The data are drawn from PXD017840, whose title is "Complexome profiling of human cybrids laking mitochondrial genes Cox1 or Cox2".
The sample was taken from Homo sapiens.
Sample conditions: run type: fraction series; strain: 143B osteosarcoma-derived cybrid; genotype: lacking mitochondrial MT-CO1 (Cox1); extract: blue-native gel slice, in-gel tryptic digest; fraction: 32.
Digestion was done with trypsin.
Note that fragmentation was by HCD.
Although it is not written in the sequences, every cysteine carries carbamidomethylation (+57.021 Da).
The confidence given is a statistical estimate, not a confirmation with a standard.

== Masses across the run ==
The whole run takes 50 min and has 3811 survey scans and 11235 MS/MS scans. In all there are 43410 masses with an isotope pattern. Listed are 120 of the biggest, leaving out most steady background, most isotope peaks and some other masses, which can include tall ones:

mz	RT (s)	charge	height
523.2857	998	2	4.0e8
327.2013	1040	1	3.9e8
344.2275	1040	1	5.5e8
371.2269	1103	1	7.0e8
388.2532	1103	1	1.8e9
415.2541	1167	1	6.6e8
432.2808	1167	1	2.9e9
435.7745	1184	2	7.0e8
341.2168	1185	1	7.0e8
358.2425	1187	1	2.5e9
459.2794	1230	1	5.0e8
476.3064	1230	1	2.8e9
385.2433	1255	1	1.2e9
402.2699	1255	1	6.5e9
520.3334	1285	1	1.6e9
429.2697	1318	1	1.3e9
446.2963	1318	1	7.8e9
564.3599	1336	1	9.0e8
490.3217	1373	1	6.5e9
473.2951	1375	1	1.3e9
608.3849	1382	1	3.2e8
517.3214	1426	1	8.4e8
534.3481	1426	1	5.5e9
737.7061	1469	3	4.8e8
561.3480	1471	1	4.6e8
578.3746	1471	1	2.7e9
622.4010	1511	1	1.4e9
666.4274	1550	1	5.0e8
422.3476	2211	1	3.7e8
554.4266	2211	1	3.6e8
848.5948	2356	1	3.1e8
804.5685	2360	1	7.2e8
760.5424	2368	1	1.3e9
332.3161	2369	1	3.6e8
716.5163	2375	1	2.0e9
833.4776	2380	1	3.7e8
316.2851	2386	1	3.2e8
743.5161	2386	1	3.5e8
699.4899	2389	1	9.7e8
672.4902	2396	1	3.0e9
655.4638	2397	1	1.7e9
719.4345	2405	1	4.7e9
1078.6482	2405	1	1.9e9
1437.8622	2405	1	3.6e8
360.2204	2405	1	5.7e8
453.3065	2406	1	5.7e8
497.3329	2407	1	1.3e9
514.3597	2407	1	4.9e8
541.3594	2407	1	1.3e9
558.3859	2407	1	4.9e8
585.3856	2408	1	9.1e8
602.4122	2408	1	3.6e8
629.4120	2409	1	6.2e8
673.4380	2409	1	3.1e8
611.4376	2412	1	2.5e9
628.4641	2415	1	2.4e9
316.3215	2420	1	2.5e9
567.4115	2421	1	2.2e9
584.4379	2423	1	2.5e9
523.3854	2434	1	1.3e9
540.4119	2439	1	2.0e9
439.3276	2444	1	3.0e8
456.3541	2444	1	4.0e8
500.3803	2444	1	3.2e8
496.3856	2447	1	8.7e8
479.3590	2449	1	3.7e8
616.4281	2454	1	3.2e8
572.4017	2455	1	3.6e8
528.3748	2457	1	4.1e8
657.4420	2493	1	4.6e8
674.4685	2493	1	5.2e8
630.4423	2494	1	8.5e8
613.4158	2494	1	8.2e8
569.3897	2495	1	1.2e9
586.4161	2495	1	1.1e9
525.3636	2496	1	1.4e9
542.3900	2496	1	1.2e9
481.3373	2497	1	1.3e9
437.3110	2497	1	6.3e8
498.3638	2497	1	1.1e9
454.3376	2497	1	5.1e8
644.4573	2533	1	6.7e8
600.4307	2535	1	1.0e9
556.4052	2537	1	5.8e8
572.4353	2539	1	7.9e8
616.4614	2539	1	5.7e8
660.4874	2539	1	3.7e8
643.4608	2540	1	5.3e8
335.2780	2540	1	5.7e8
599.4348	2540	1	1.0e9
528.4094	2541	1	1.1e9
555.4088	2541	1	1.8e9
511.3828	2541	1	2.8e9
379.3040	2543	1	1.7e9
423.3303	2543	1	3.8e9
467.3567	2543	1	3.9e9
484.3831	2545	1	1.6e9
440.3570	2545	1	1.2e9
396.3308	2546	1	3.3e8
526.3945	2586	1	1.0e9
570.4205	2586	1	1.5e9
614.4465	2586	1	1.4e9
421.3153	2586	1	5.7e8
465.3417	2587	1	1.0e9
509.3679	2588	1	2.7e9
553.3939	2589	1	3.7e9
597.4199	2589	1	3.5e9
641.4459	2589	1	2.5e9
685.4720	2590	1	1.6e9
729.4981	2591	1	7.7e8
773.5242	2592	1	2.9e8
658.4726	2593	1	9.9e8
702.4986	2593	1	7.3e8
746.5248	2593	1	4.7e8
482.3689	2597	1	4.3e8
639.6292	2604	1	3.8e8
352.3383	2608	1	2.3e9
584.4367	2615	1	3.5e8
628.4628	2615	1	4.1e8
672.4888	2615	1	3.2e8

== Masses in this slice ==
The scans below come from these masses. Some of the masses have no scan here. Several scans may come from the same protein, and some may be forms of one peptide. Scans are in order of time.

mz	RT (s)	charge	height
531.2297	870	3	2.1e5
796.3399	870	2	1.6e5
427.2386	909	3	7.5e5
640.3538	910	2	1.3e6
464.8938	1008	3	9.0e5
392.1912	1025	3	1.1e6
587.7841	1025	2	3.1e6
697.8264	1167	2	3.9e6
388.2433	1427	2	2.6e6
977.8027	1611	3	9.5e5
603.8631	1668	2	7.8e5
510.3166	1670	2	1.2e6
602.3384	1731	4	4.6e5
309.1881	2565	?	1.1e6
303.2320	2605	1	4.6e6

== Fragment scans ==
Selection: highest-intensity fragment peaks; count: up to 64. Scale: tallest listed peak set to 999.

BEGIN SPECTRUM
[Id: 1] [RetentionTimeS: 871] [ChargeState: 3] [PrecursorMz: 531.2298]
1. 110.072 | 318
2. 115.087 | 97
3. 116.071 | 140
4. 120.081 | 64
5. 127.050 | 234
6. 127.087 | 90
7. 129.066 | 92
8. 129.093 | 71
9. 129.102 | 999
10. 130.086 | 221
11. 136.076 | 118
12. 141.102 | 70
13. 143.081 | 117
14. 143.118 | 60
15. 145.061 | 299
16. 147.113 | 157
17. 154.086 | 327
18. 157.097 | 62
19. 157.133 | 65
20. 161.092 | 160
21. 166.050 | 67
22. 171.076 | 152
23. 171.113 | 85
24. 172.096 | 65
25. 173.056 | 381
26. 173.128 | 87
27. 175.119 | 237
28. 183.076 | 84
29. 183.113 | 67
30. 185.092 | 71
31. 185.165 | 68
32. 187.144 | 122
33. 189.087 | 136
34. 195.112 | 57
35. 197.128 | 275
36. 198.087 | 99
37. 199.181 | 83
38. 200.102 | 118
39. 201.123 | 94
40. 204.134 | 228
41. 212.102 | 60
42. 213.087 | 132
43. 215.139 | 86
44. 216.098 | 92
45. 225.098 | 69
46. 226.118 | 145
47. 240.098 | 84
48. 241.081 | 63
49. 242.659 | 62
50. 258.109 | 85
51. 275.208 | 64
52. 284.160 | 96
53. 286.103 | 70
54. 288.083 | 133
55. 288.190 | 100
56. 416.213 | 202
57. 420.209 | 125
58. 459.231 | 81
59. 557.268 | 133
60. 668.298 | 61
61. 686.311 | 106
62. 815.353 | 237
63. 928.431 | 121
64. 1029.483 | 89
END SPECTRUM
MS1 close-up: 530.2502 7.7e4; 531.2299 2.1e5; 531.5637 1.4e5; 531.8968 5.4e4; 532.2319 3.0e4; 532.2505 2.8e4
Fragment annotation: [(110.072, "immonium H"), (129.102, "y1-H2O+"), (130.086, "y1-NH3+"), (145.061, "a2+"), (147.113, "y1+"), (173.056, "b2+"), (204.134, "y2+"), (288.083, "b3+"), (420.209, "y4+"), (557.268, "y5+"), (668.298, "y6-H2O+"), (686.311, "y6+"), (815.353, "y7+"), (928.431, "y8+"), (1029.483, "y9+")]
Candidates, best first:
1. DGDSTSTLEEHSEGK | 99%
From: Huntingtin (HTT, P42858)

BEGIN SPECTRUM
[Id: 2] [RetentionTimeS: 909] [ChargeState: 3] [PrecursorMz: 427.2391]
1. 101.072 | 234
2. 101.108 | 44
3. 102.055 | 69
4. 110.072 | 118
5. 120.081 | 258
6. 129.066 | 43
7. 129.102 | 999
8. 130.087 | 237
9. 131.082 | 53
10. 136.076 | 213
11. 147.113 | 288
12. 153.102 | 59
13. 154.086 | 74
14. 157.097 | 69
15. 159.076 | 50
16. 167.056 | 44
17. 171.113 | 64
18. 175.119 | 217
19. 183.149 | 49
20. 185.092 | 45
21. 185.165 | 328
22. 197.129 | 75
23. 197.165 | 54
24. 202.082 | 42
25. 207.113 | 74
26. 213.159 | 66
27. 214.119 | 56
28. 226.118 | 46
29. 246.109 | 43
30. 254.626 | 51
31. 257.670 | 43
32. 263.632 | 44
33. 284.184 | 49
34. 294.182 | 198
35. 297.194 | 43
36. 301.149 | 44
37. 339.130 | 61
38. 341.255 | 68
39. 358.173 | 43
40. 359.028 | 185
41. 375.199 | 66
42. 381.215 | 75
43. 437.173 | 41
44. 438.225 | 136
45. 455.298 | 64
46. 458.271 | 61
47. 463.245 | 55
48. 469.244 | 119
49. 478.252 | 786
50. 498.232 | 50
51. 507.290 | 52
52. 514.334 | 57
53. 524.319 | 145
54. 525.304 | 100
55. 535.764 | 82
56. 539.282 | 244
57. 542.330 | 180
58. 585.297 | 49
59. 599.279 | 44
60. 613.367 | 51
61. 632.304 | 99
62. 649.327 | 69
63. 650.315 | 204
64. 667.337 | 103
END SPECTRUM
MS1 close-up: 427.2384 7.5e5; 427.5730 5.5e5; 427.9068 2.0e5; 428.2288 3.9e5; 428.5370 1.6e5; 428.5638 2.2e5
Fragment annotation: [(101.072, "immonium Q"), (101.108, "a1+"), (120.081, "immonium F"), (129.102, "y1-H2O+"), (130.087, "y1-NH3+"), (147.113, "y1+"), (246.109, "internal-TGS"), (294.182, "y2+"), (301.149, "internal-VNS"), (341.255, "b3+"), (358.173, "internal-AQTG"), (381.215, "y3+"), (455.298, "b4+"), (514.334, "a5+"), (524.319, "b5-H2O+"), (525.304, "b5-NH3+"), (539.282, "y5+"), (542.330, "b5+"), (613.367, "b6+"), (649.327, "y6-H2O+"), (650.315, "y6-NH3+"), (667.337, "y6+")]
Candidates, best first:
1. KIVNSAQTGSFK | 99%
From: ATP synthase F(0) complex subunit g, mitochondrial (ATP5MG, O75964)

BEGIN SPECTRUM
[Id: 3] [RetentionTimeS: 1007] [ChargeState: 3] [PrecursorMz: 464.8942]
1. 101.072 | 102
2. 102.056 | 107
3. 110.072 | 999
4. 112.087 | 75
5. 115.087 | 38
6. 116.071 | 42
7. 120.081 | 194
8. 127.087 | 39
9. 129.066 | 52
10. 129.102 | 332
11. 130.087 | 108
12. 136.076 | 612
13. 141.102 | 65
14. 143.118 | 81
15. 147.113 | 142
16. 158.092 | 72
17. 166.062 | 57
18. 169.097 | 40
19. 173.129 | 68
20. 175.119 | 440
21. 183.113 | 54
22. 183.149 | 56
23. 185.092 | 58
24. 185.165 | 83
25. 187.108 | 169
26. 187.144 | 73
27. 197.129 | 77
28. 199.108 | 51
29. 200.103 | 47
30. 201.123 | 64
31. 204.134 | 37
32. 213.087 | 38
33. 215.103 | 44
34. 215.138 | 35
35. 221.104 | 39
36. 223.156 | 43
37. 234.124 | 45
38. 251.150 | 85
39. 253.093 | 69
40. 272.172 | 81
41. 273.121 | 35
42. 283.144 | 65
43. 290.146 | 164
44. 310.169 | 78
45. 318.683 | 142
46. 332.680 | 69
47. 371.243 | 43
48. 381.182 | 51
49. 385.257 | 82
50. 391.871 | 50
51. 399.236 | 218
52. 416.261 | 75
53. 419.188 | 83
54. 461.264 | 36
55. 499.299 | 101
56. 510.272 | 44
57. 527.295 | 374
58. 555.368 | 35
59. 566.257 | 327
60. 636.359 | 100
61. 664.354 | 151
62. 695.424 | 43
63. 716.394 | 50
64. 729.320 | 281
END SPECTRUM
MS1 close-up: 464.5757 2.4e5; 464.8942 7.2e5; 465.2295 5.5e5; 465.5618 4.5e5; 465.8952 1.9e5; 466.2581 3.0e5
Fragment annotation: [(101.072, "immonium Q"), (102.056, "immonium E"), (110.072, "immonium H"), (112.087, "immonium R-NH3"), (120.081, "immonium F"), (127.087, "b2-NH3++"), (136.076, "immonium Y"), (158.092, "y1-NH3+"), (175.119, "y1+"), (273.121, "y2-NH3+"), (290.146, "y2+"), (332.680, "b5++"), (371.243, "a3+"), (399.236, "b3+"), (419.188, "y3+"), (499.299, "a4+"), (510.272, "b4-NH3+"), (527.295, "b4+"), (566.257, "y4+"), (636.359, "a5+"), (664.354, "b5+"), (729.320, "y5+")]
Candidates, best first:
1. RIEQHYFEDR | 99%
From: Metaxin-2 (MTX2, O75431)

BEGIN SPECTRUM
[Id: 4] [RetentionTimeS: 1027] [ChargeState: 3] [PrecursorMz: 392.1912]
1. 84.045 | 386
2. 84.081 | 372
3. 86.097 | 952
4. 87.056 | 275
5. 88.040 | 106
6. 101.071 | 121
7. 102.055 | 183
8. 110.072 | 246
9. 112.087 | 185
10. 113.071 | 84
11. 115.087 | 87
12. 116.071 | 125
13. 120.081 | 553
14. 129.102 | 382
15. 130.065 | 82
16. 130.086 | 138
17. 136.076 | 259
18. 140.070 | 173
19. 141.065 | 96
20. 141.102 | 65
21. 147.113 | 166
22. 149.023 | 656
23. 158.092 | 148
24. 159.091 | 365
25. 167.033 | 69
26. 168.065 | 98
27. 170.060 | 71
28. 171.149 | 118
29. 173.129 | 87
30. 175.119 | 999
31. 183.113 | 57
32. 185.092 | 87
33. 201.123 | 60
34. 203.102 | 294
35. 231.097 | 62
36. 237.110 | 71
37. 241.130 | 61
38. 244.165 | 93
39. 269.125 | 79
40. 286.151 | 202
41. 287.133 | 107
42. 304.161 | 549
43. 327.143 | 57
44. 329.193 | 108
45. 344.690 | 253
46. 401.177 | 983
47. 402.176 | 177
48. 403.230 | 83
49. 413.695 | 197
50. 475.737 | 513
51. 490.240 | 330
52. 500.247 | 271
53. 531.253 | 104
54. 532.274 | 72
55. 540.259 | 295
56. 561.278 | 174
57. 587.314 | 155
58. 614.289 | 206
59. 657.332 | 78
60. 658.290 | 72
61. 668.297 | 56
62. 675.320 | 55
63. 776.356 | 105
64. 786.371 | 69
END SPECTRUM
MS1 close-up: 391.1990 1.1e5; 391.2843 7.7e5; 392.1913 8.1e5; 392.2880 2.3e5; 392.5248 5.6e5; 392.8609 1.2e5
Fragment annotation: [(84.045, "immonium E-H2O"), (87.056, "immonium N"), (88.040, "immonium D"), (102.055, "immonium E"), (112.087, "immonium R-NH3"), (158.092, "y1-NH3+"), (159.091, "immonium W"), (175.119, "y1+"), (237.110, "y3-NH3++"), (269.125, "b2-NH3+"), (286.151, "b2+"), (287.133, "y2-NH3+"), (304.161, "y2+"), (401.177, "b3+"), (490.240, "y3+"), (500.247, "b4+"), (561.278, "y4+"), (614.289, "b5+"), (658.290, "y5-NH3+"), (668.297, "b6-NH3+"), (675.320, "y5+")]
Candidates, best first:
1. REDVNAWER | 99%
From: Alpha-aminoadipic semialdehyde synthase, mitochondrial (AASS, Q9UDR5)

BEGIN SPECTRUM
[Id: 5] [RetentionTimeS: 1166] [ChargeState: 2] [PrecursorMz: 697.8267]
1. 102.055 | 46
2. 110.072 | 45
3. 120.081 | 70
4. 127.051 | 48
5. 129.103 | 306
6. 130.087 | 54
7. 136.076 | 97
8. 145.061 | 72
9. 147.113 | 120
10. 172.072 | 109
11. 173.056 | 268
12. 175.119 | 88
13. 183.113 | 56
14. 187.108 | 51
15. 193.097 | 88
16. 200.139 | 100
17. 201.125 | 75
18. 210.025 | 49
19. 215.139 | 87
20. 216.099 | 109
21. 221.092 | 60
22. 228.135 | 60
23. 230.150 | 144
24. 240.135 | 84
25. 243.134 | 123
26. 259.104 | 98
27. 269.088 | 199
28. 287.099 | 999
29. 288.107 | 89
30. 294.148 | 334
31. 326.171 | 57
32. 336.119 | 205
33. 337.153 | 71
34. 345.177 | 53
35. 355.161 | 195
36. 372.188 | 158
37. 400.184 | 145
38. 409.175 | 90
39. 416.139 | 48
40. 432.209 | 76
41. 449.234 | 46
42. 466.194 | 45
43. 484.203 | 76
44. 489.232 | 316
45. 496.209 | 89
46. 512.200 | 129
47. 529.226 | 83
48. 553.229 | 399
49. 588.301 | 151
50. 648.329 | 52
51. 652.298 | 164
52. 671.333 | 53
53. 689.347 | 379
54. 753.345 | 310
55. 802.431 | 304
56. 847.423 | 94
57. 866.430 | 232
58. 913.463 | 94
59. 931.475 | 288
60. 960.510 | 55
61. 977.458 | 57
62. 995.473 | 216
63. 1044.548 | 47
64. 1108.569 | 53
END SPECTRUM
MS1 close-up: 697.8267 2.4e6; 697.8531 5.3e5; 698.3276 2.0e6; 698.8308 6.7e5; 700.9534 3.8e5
Fragment annotation: [(102.055, "immonium E"), (129.103, "y1-H2O+"), (130.087, "y1-NH3+"), (145.061, "a2+"), (147.113, "y1+"), (172.072, "internal-GN"), (173.056, "b2+"), (183.113, "internal-TV-H2O"), (200.139, "internal-NI-CO"), (201.125, "internal-TV"), (215.139, "internal-IT"), (228.135, "internal-NI"), (230.150, "y2-CH4SO+"), (243.134, "internal-IE"), (259.104, "a3+"), (269.088, "b3-H2O+"), (287.099, "b3+"), (294.148, "y2+"), (345.177, "y3-CH4SO+"), (372.188, "a4+"), (400.184, "b4+"), (409.175, "y3+"), (432.209, "y4-CH4SO+"), (489.232, "y9-H2O++"), (496.209, "y4+"), (512.200, "b5-NH3+"), (529.226, "b5+"), (553.229, "y5+"), (588.301, "y6-CH4SO+"), (652.298, "y6+"), (689.347, "y7-CH4SO+"), (753.345, "y7+"), (802.431, "y8-CH4SO+"), (866.430, "y8+"), (931.475, "y9-CH4SO+"), (977.458, "y9-H2O+"), (995.473, "y9+")]
Candidates, best first:
1. DGNIEITVGSDM[+15.9949]K | 99%
From: Alpha-aminoadipic semialdehyde synthase, mitochondrial (AASS, Q9UDR5)

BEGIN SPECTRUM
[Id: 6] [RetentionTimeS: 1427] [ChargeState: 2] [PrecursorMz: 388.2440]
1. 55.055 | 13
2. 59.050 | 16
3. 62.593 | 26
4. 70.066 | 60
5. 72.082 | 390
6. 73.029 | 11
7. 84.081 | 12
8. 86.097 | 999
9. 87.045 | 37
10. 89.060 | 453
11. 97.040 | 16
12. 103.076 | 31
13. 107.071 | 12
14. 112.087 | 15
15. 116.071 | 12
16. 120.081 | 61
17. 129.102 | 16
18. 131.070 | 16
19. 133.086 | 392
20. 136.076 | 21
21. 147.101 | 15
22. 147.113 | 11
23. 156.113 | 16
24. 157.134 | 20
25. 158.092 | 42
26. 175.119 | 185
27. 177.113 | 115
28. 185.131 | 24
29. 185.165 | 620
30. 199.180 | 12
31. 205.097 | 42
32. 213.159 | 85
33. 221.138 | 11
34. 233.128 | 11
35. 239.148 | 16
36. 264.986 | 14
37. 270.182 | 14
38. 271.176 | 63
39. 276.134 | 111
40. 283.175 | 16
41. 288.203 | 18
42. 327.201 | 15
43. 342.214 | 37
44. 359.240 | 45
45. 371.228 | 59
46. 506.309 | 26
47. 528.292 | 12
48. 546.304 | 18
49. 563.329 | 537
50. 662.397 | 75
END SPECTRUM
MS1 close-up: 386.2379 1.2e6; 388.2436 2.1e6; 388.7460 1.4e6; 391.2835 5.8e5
Fragment annotation: [(72.082, "immonium V"), (86.097, "immonium L/I"), (112.087, "immonium R-NH3"), (120.081, "immonium F"), (158.092, "y1-NH3+"), (175.119, "y1+"), (185.165, "a2+"), (205.097, "internal-GF"), (213.159, "b2+"), (270.182, "b3+"), (271.176, "y2-NH3+"), (276.134, "internal-GFA"), (288.203, "y2+"), (342.214, "y3-NH3+"), (359.240, "y3+"), (506.309, "y4+"), (546.304, "y5-NH3+"), (563.329, "y5+"), (662.397, "y6+")]
Candidates, best first:
1. LVGFALR | 99%
From: H(+)/Cl(-) exchange transporter 3 (CLCN3, P51790)

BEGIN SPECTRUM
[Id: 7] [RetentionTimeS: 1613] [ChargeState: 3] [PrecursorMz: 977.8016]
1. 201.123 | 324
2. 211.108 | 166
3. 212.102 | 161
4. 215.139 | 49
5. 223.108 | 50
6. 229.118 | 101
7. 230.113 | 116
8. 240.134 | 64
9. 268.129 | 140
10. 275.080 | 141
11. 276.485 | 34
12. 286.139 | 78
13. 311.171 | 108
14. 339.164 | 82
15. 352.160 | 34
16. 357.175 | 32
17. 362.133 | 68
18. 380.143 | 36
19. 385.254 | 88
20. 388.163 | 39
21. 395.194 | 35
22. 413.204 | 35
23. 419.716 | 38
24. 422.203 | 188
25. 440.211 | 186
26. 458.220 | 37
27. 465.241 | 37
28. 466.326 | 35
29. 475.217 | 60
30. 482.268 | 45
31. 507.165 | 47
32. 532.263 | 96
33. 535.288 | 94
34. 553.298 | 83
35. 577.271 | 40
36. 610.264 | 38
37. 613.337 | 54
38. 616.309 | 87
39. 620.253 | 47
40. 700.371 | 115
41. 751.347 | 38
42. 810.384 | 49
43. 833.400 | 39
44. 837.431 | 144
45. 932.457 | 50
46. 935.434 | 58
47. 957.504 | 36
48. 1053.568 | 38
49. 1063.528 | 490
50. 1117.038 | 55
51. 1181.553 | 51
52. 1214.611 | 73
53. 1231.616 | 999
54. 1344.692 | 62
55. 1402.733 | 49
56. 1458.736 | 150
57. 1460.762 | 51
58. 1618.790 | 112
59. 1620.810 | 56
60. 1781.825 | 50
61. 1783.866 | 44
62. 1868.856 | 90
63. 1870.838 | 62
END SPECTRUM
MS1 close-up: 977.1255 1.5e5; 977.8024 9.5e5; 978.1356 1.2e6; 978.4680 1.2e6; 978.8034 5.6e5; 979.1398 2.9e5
Fragment annotation: [(201.123, "a2+"), (211.108, "b2-H2O+"), (212.102, "internal-NP"), (215.139, "internal-TI"), (229.118, "b2+"), (230.113, "internal-GAT"), (268.129, "b3-H2O+"), (275.080, "internal-CGG"), (286.139, "b3+"), (339.164, "b4-H2O+"), (357.175, "b4+"), (362.133, "internal-ESY-H2O"), (380.143, "internal-ESY"), (385.254, "y3+"), (388.163, "internal-CGGL"), (440.211, "b5-H2O+"), (458.220, "b5+"), (482.268, "y4-NH3+"), (532.263, "y9++"), (553.298, "b6-H2O+"), (613.337, "y5+"), (616.309, "y11++"), (700.371, "y6+"), (837.431, "y7+"), (1063.528, "b10+"), (1231.616, "y11+"), (1344.692, "y12+"), (1458.736, "y14+"), (1618.790, "y15+"), (1781.825, "y16+"), (1868.856, "b18+")]
Candidates, best first:
1. EVGATIESYISYCGGLPAPEHSNNPLR | 99%
From: Alpha-aminoadipic semialdehyde synthase, mitochondrial (AASS, Q9UDR5)

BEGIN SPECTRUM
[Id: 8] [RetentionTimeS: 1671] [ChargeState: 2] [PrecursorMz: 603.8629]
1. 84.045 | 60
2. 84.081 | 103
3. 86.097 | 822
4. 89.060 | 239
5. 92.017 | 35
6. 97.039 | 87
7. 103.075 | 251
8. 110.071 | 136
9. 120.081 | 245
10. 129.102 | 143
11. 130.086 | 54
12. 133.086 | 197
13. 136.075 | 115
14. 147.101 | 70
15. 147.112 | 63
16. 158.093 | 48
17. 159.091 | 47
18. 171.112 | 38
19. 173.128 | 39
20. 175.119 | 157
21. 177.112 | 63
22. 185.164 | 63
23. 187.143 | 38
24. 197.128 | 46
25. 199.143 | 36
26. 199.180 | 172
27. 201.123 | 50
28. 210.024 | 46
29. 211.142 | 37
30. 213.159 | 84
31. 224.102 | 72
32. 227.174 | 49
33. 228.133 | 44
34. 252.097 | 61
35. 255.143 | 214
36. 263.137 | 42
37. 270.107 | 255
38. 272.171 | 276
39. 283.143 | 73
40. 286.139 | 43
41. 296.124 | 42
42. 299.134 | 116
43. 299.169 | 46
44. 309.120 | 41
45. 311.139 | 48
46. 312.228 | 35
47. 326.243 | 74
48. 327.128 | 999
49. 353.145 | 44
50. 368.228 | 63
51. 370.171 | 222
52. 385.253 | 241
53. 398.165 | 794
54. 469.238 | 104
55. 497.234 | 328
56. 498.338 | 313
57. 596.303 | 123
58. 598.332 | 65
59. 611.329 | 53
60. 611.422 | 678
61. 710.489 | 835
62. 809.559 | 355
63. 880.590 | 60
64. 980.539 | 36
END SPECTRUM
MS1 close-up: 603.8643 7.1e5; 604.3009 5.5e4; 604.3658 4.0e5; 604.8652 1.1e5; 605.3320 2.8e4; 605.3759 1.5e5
Fragment annotation: [(84.045, "a1+"), (86.097, "immonium L/I"), (158.093, "y1-NH3+"), (171.112, "internal-AV"), (175.119, "y1+"), (185.164, "internal-VI-CO"), (199.143, "internal-VV"), (199.180, "internal-II-CO"), (211.142, "internal-LP"), (213.159, "internal-VI"), (227.174, "internal-II"), (228.133, "internal-GAV"), (252.097, "b3-H2O+"), (255.143, "y2-NH3+"), (270.107, "b3+"), (272.171, "y2+"), (299.134, "a4+"), (299.169, "internal-AGAV"), (309.120, "b4-H2O+"), (312.228, "internal-VVI"), (326.243, "internal-VII"), (327.128, "b4+"), (368.228, "y3-NH3+"), (370.171, "a5+"), (385.253, "y3+"), (398.165, "b5+"), (469.238, "a6+"), (497.234, "b6+"), (498.338, "y4+"), (596.303, "b7+"), (611.422, "y5+"), (710.489, "y6+"), (809.559, "y7+"), (880.590, "y8+")]
Candidates, best first:
1. [-17.0265]-QSAGAVVIILPR | 99%
From: BOS complex subunit NCLN (NCLN, Q969V3)

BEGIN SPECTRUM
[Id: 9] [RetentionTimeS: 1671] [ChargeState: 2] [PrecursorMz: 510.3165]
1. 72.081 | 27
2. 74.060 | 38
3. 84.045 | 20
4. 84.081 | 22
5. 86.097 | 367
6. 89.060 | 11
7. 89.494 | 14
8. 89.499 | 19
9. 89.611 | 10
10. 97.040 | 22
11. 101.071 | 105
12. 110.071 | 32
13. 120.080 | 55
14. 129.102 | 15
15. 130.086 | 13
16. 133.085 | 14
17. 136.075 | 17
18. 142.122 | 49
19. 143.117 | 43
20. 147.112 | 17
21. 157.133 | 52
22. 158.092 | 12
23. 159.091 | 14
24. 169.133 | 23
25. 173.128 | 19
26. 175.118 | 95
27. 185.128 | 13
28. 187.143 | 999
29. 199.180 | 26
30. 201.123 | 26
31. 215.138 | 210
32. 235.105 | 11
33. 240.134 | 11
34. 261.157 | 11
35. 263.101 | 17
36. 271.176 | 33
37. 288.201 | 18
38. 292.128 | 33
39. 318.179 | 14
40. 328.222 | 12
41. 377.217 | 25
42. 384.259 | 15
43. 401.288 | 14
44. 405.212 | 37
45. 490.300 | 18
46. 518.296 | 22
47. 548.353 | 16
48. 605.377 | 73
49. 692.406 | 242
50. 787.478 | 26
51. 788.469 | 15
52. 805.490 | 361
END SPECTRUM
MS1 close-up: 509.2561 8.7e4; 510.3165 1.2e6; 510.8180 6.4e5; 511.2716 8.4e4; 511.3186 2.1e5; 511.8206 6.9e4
Fragment annotation: [(74.060, "a1+"), (86.097, "immonium L/I"), (120.080, "immonium F"), (158.092, "y1-NH3+"), (173.128, "internal-LS-CO"), (175.118, "y1+"), (187.143, "a2+"), (201.123, "internal-LS"), (215.138, "b2+"), (261.157, "internal-FI"), (271.176, "y2-NH3+"), (288.201, "y2+"), (292.128, "internal-SGF"), (318.179, "internal-GFI"), (328.222, "b3+"), (384.259, "y3-NH3+"), (401.288, "y3+"), (405.212, "internal-LSGF"), (548.353, "y4+"), (605.377, "y5+"), (692.406, "y6+"), (787.478, "y7-H2O+"), (788.469, "y7-NH3+"), (805.490, "y7+")]
Candidates, best first:
1. TILSGFIIR | 99%
From: H(+)/Cl(-) exchange transporter 3 (CLCN3, P51790) (or a close relative)

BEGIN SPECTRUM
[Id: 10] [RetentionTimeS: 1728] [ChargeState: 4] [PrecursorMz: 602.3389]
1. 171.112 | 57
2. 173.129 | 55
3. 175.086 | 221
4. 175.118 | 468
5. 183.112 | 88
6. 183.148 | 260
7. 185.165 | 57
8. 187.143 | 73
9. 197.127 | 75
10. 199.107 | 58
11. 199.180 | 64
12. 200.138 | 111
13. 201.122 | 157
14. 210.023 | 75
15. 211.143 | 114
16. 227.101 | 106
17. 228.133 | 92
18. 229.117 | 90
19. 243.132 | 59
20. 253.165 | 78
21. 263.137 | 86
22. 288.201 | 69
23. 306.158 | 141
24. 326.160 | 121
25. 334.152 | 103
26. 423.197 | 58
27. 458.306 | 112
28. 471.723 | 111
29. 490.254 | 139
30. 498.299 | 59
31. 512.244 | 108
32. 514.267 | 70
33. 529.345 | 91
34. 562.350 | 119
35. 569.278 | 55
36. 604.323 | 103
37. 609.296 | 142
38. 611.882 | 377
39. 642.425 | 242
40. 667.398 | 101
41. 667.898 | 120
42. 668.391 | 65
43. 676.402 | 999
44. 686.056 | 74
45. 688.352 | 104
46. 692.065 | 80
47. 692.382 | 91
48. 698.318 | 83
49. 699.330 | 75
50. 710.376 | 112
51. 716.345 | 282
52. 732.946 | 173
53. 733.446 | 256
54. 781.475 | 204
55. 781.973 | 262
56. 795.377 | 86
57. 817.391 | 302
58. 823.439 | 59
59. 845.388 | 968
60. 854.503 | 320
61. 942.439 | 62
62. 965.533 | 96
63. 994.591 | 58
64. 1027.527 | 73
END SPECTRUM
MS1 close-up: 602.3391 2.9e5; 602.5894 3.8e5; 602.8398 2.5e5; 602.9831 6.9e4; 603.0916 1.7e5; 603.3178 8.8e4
Fragment annotation: no assignments
Candidates, best first: unassigned

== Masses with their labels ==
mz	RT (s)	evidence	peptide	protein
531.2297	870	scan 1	DGDSTSTLEEHSEGK	HTT
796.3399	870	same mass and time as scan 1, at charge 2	DGDSTSTLEEHSEGK	HTT
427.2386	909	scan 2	KIVNSAQTGSFK	ATP5MG
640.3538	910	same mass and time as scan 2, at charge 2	KIVNSAQTGSFK	ATP5MG
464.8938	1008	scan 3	RIEQHYFEDR	MTX2
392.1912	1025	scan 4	REDVNAWER	AASS
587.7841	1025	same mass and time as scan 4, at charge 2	REDVNAWER	AASS
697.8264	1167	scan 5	DGNIEITVGSDM[+15.9949]K	AASS
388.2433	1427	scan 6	LVGFALR	CLCN3
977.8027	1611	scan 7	EVGATIESYISYCGGLPAPEHSNNPLR	AASS
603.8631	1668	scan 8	[-17.0265]-QSAGAVVIILPR	NCLN
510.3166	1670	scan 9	TILSGFIIR	CLCN3 (or a close relative)
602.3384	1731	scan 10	unassigned	-
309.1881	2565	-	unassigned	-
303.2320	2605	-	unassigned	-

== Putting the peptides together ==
- Scans 4, 5 and 7: 3 peptides of Alpha-aminoadipic semialdehyde synthase, mitochondrial (AASS, Q9UDR5). These scans cover residues 30-38, 502-514 and 621-647 of its 926 residues.
- Scans 6 and 9: 2 peptides of H(+)/Cl(-) exchange transporter 3 (CLCN3, P51790). These scans cover residues 246-254 and 703-709 of its 818 residues. 1 of the peptides could also come from a close relative.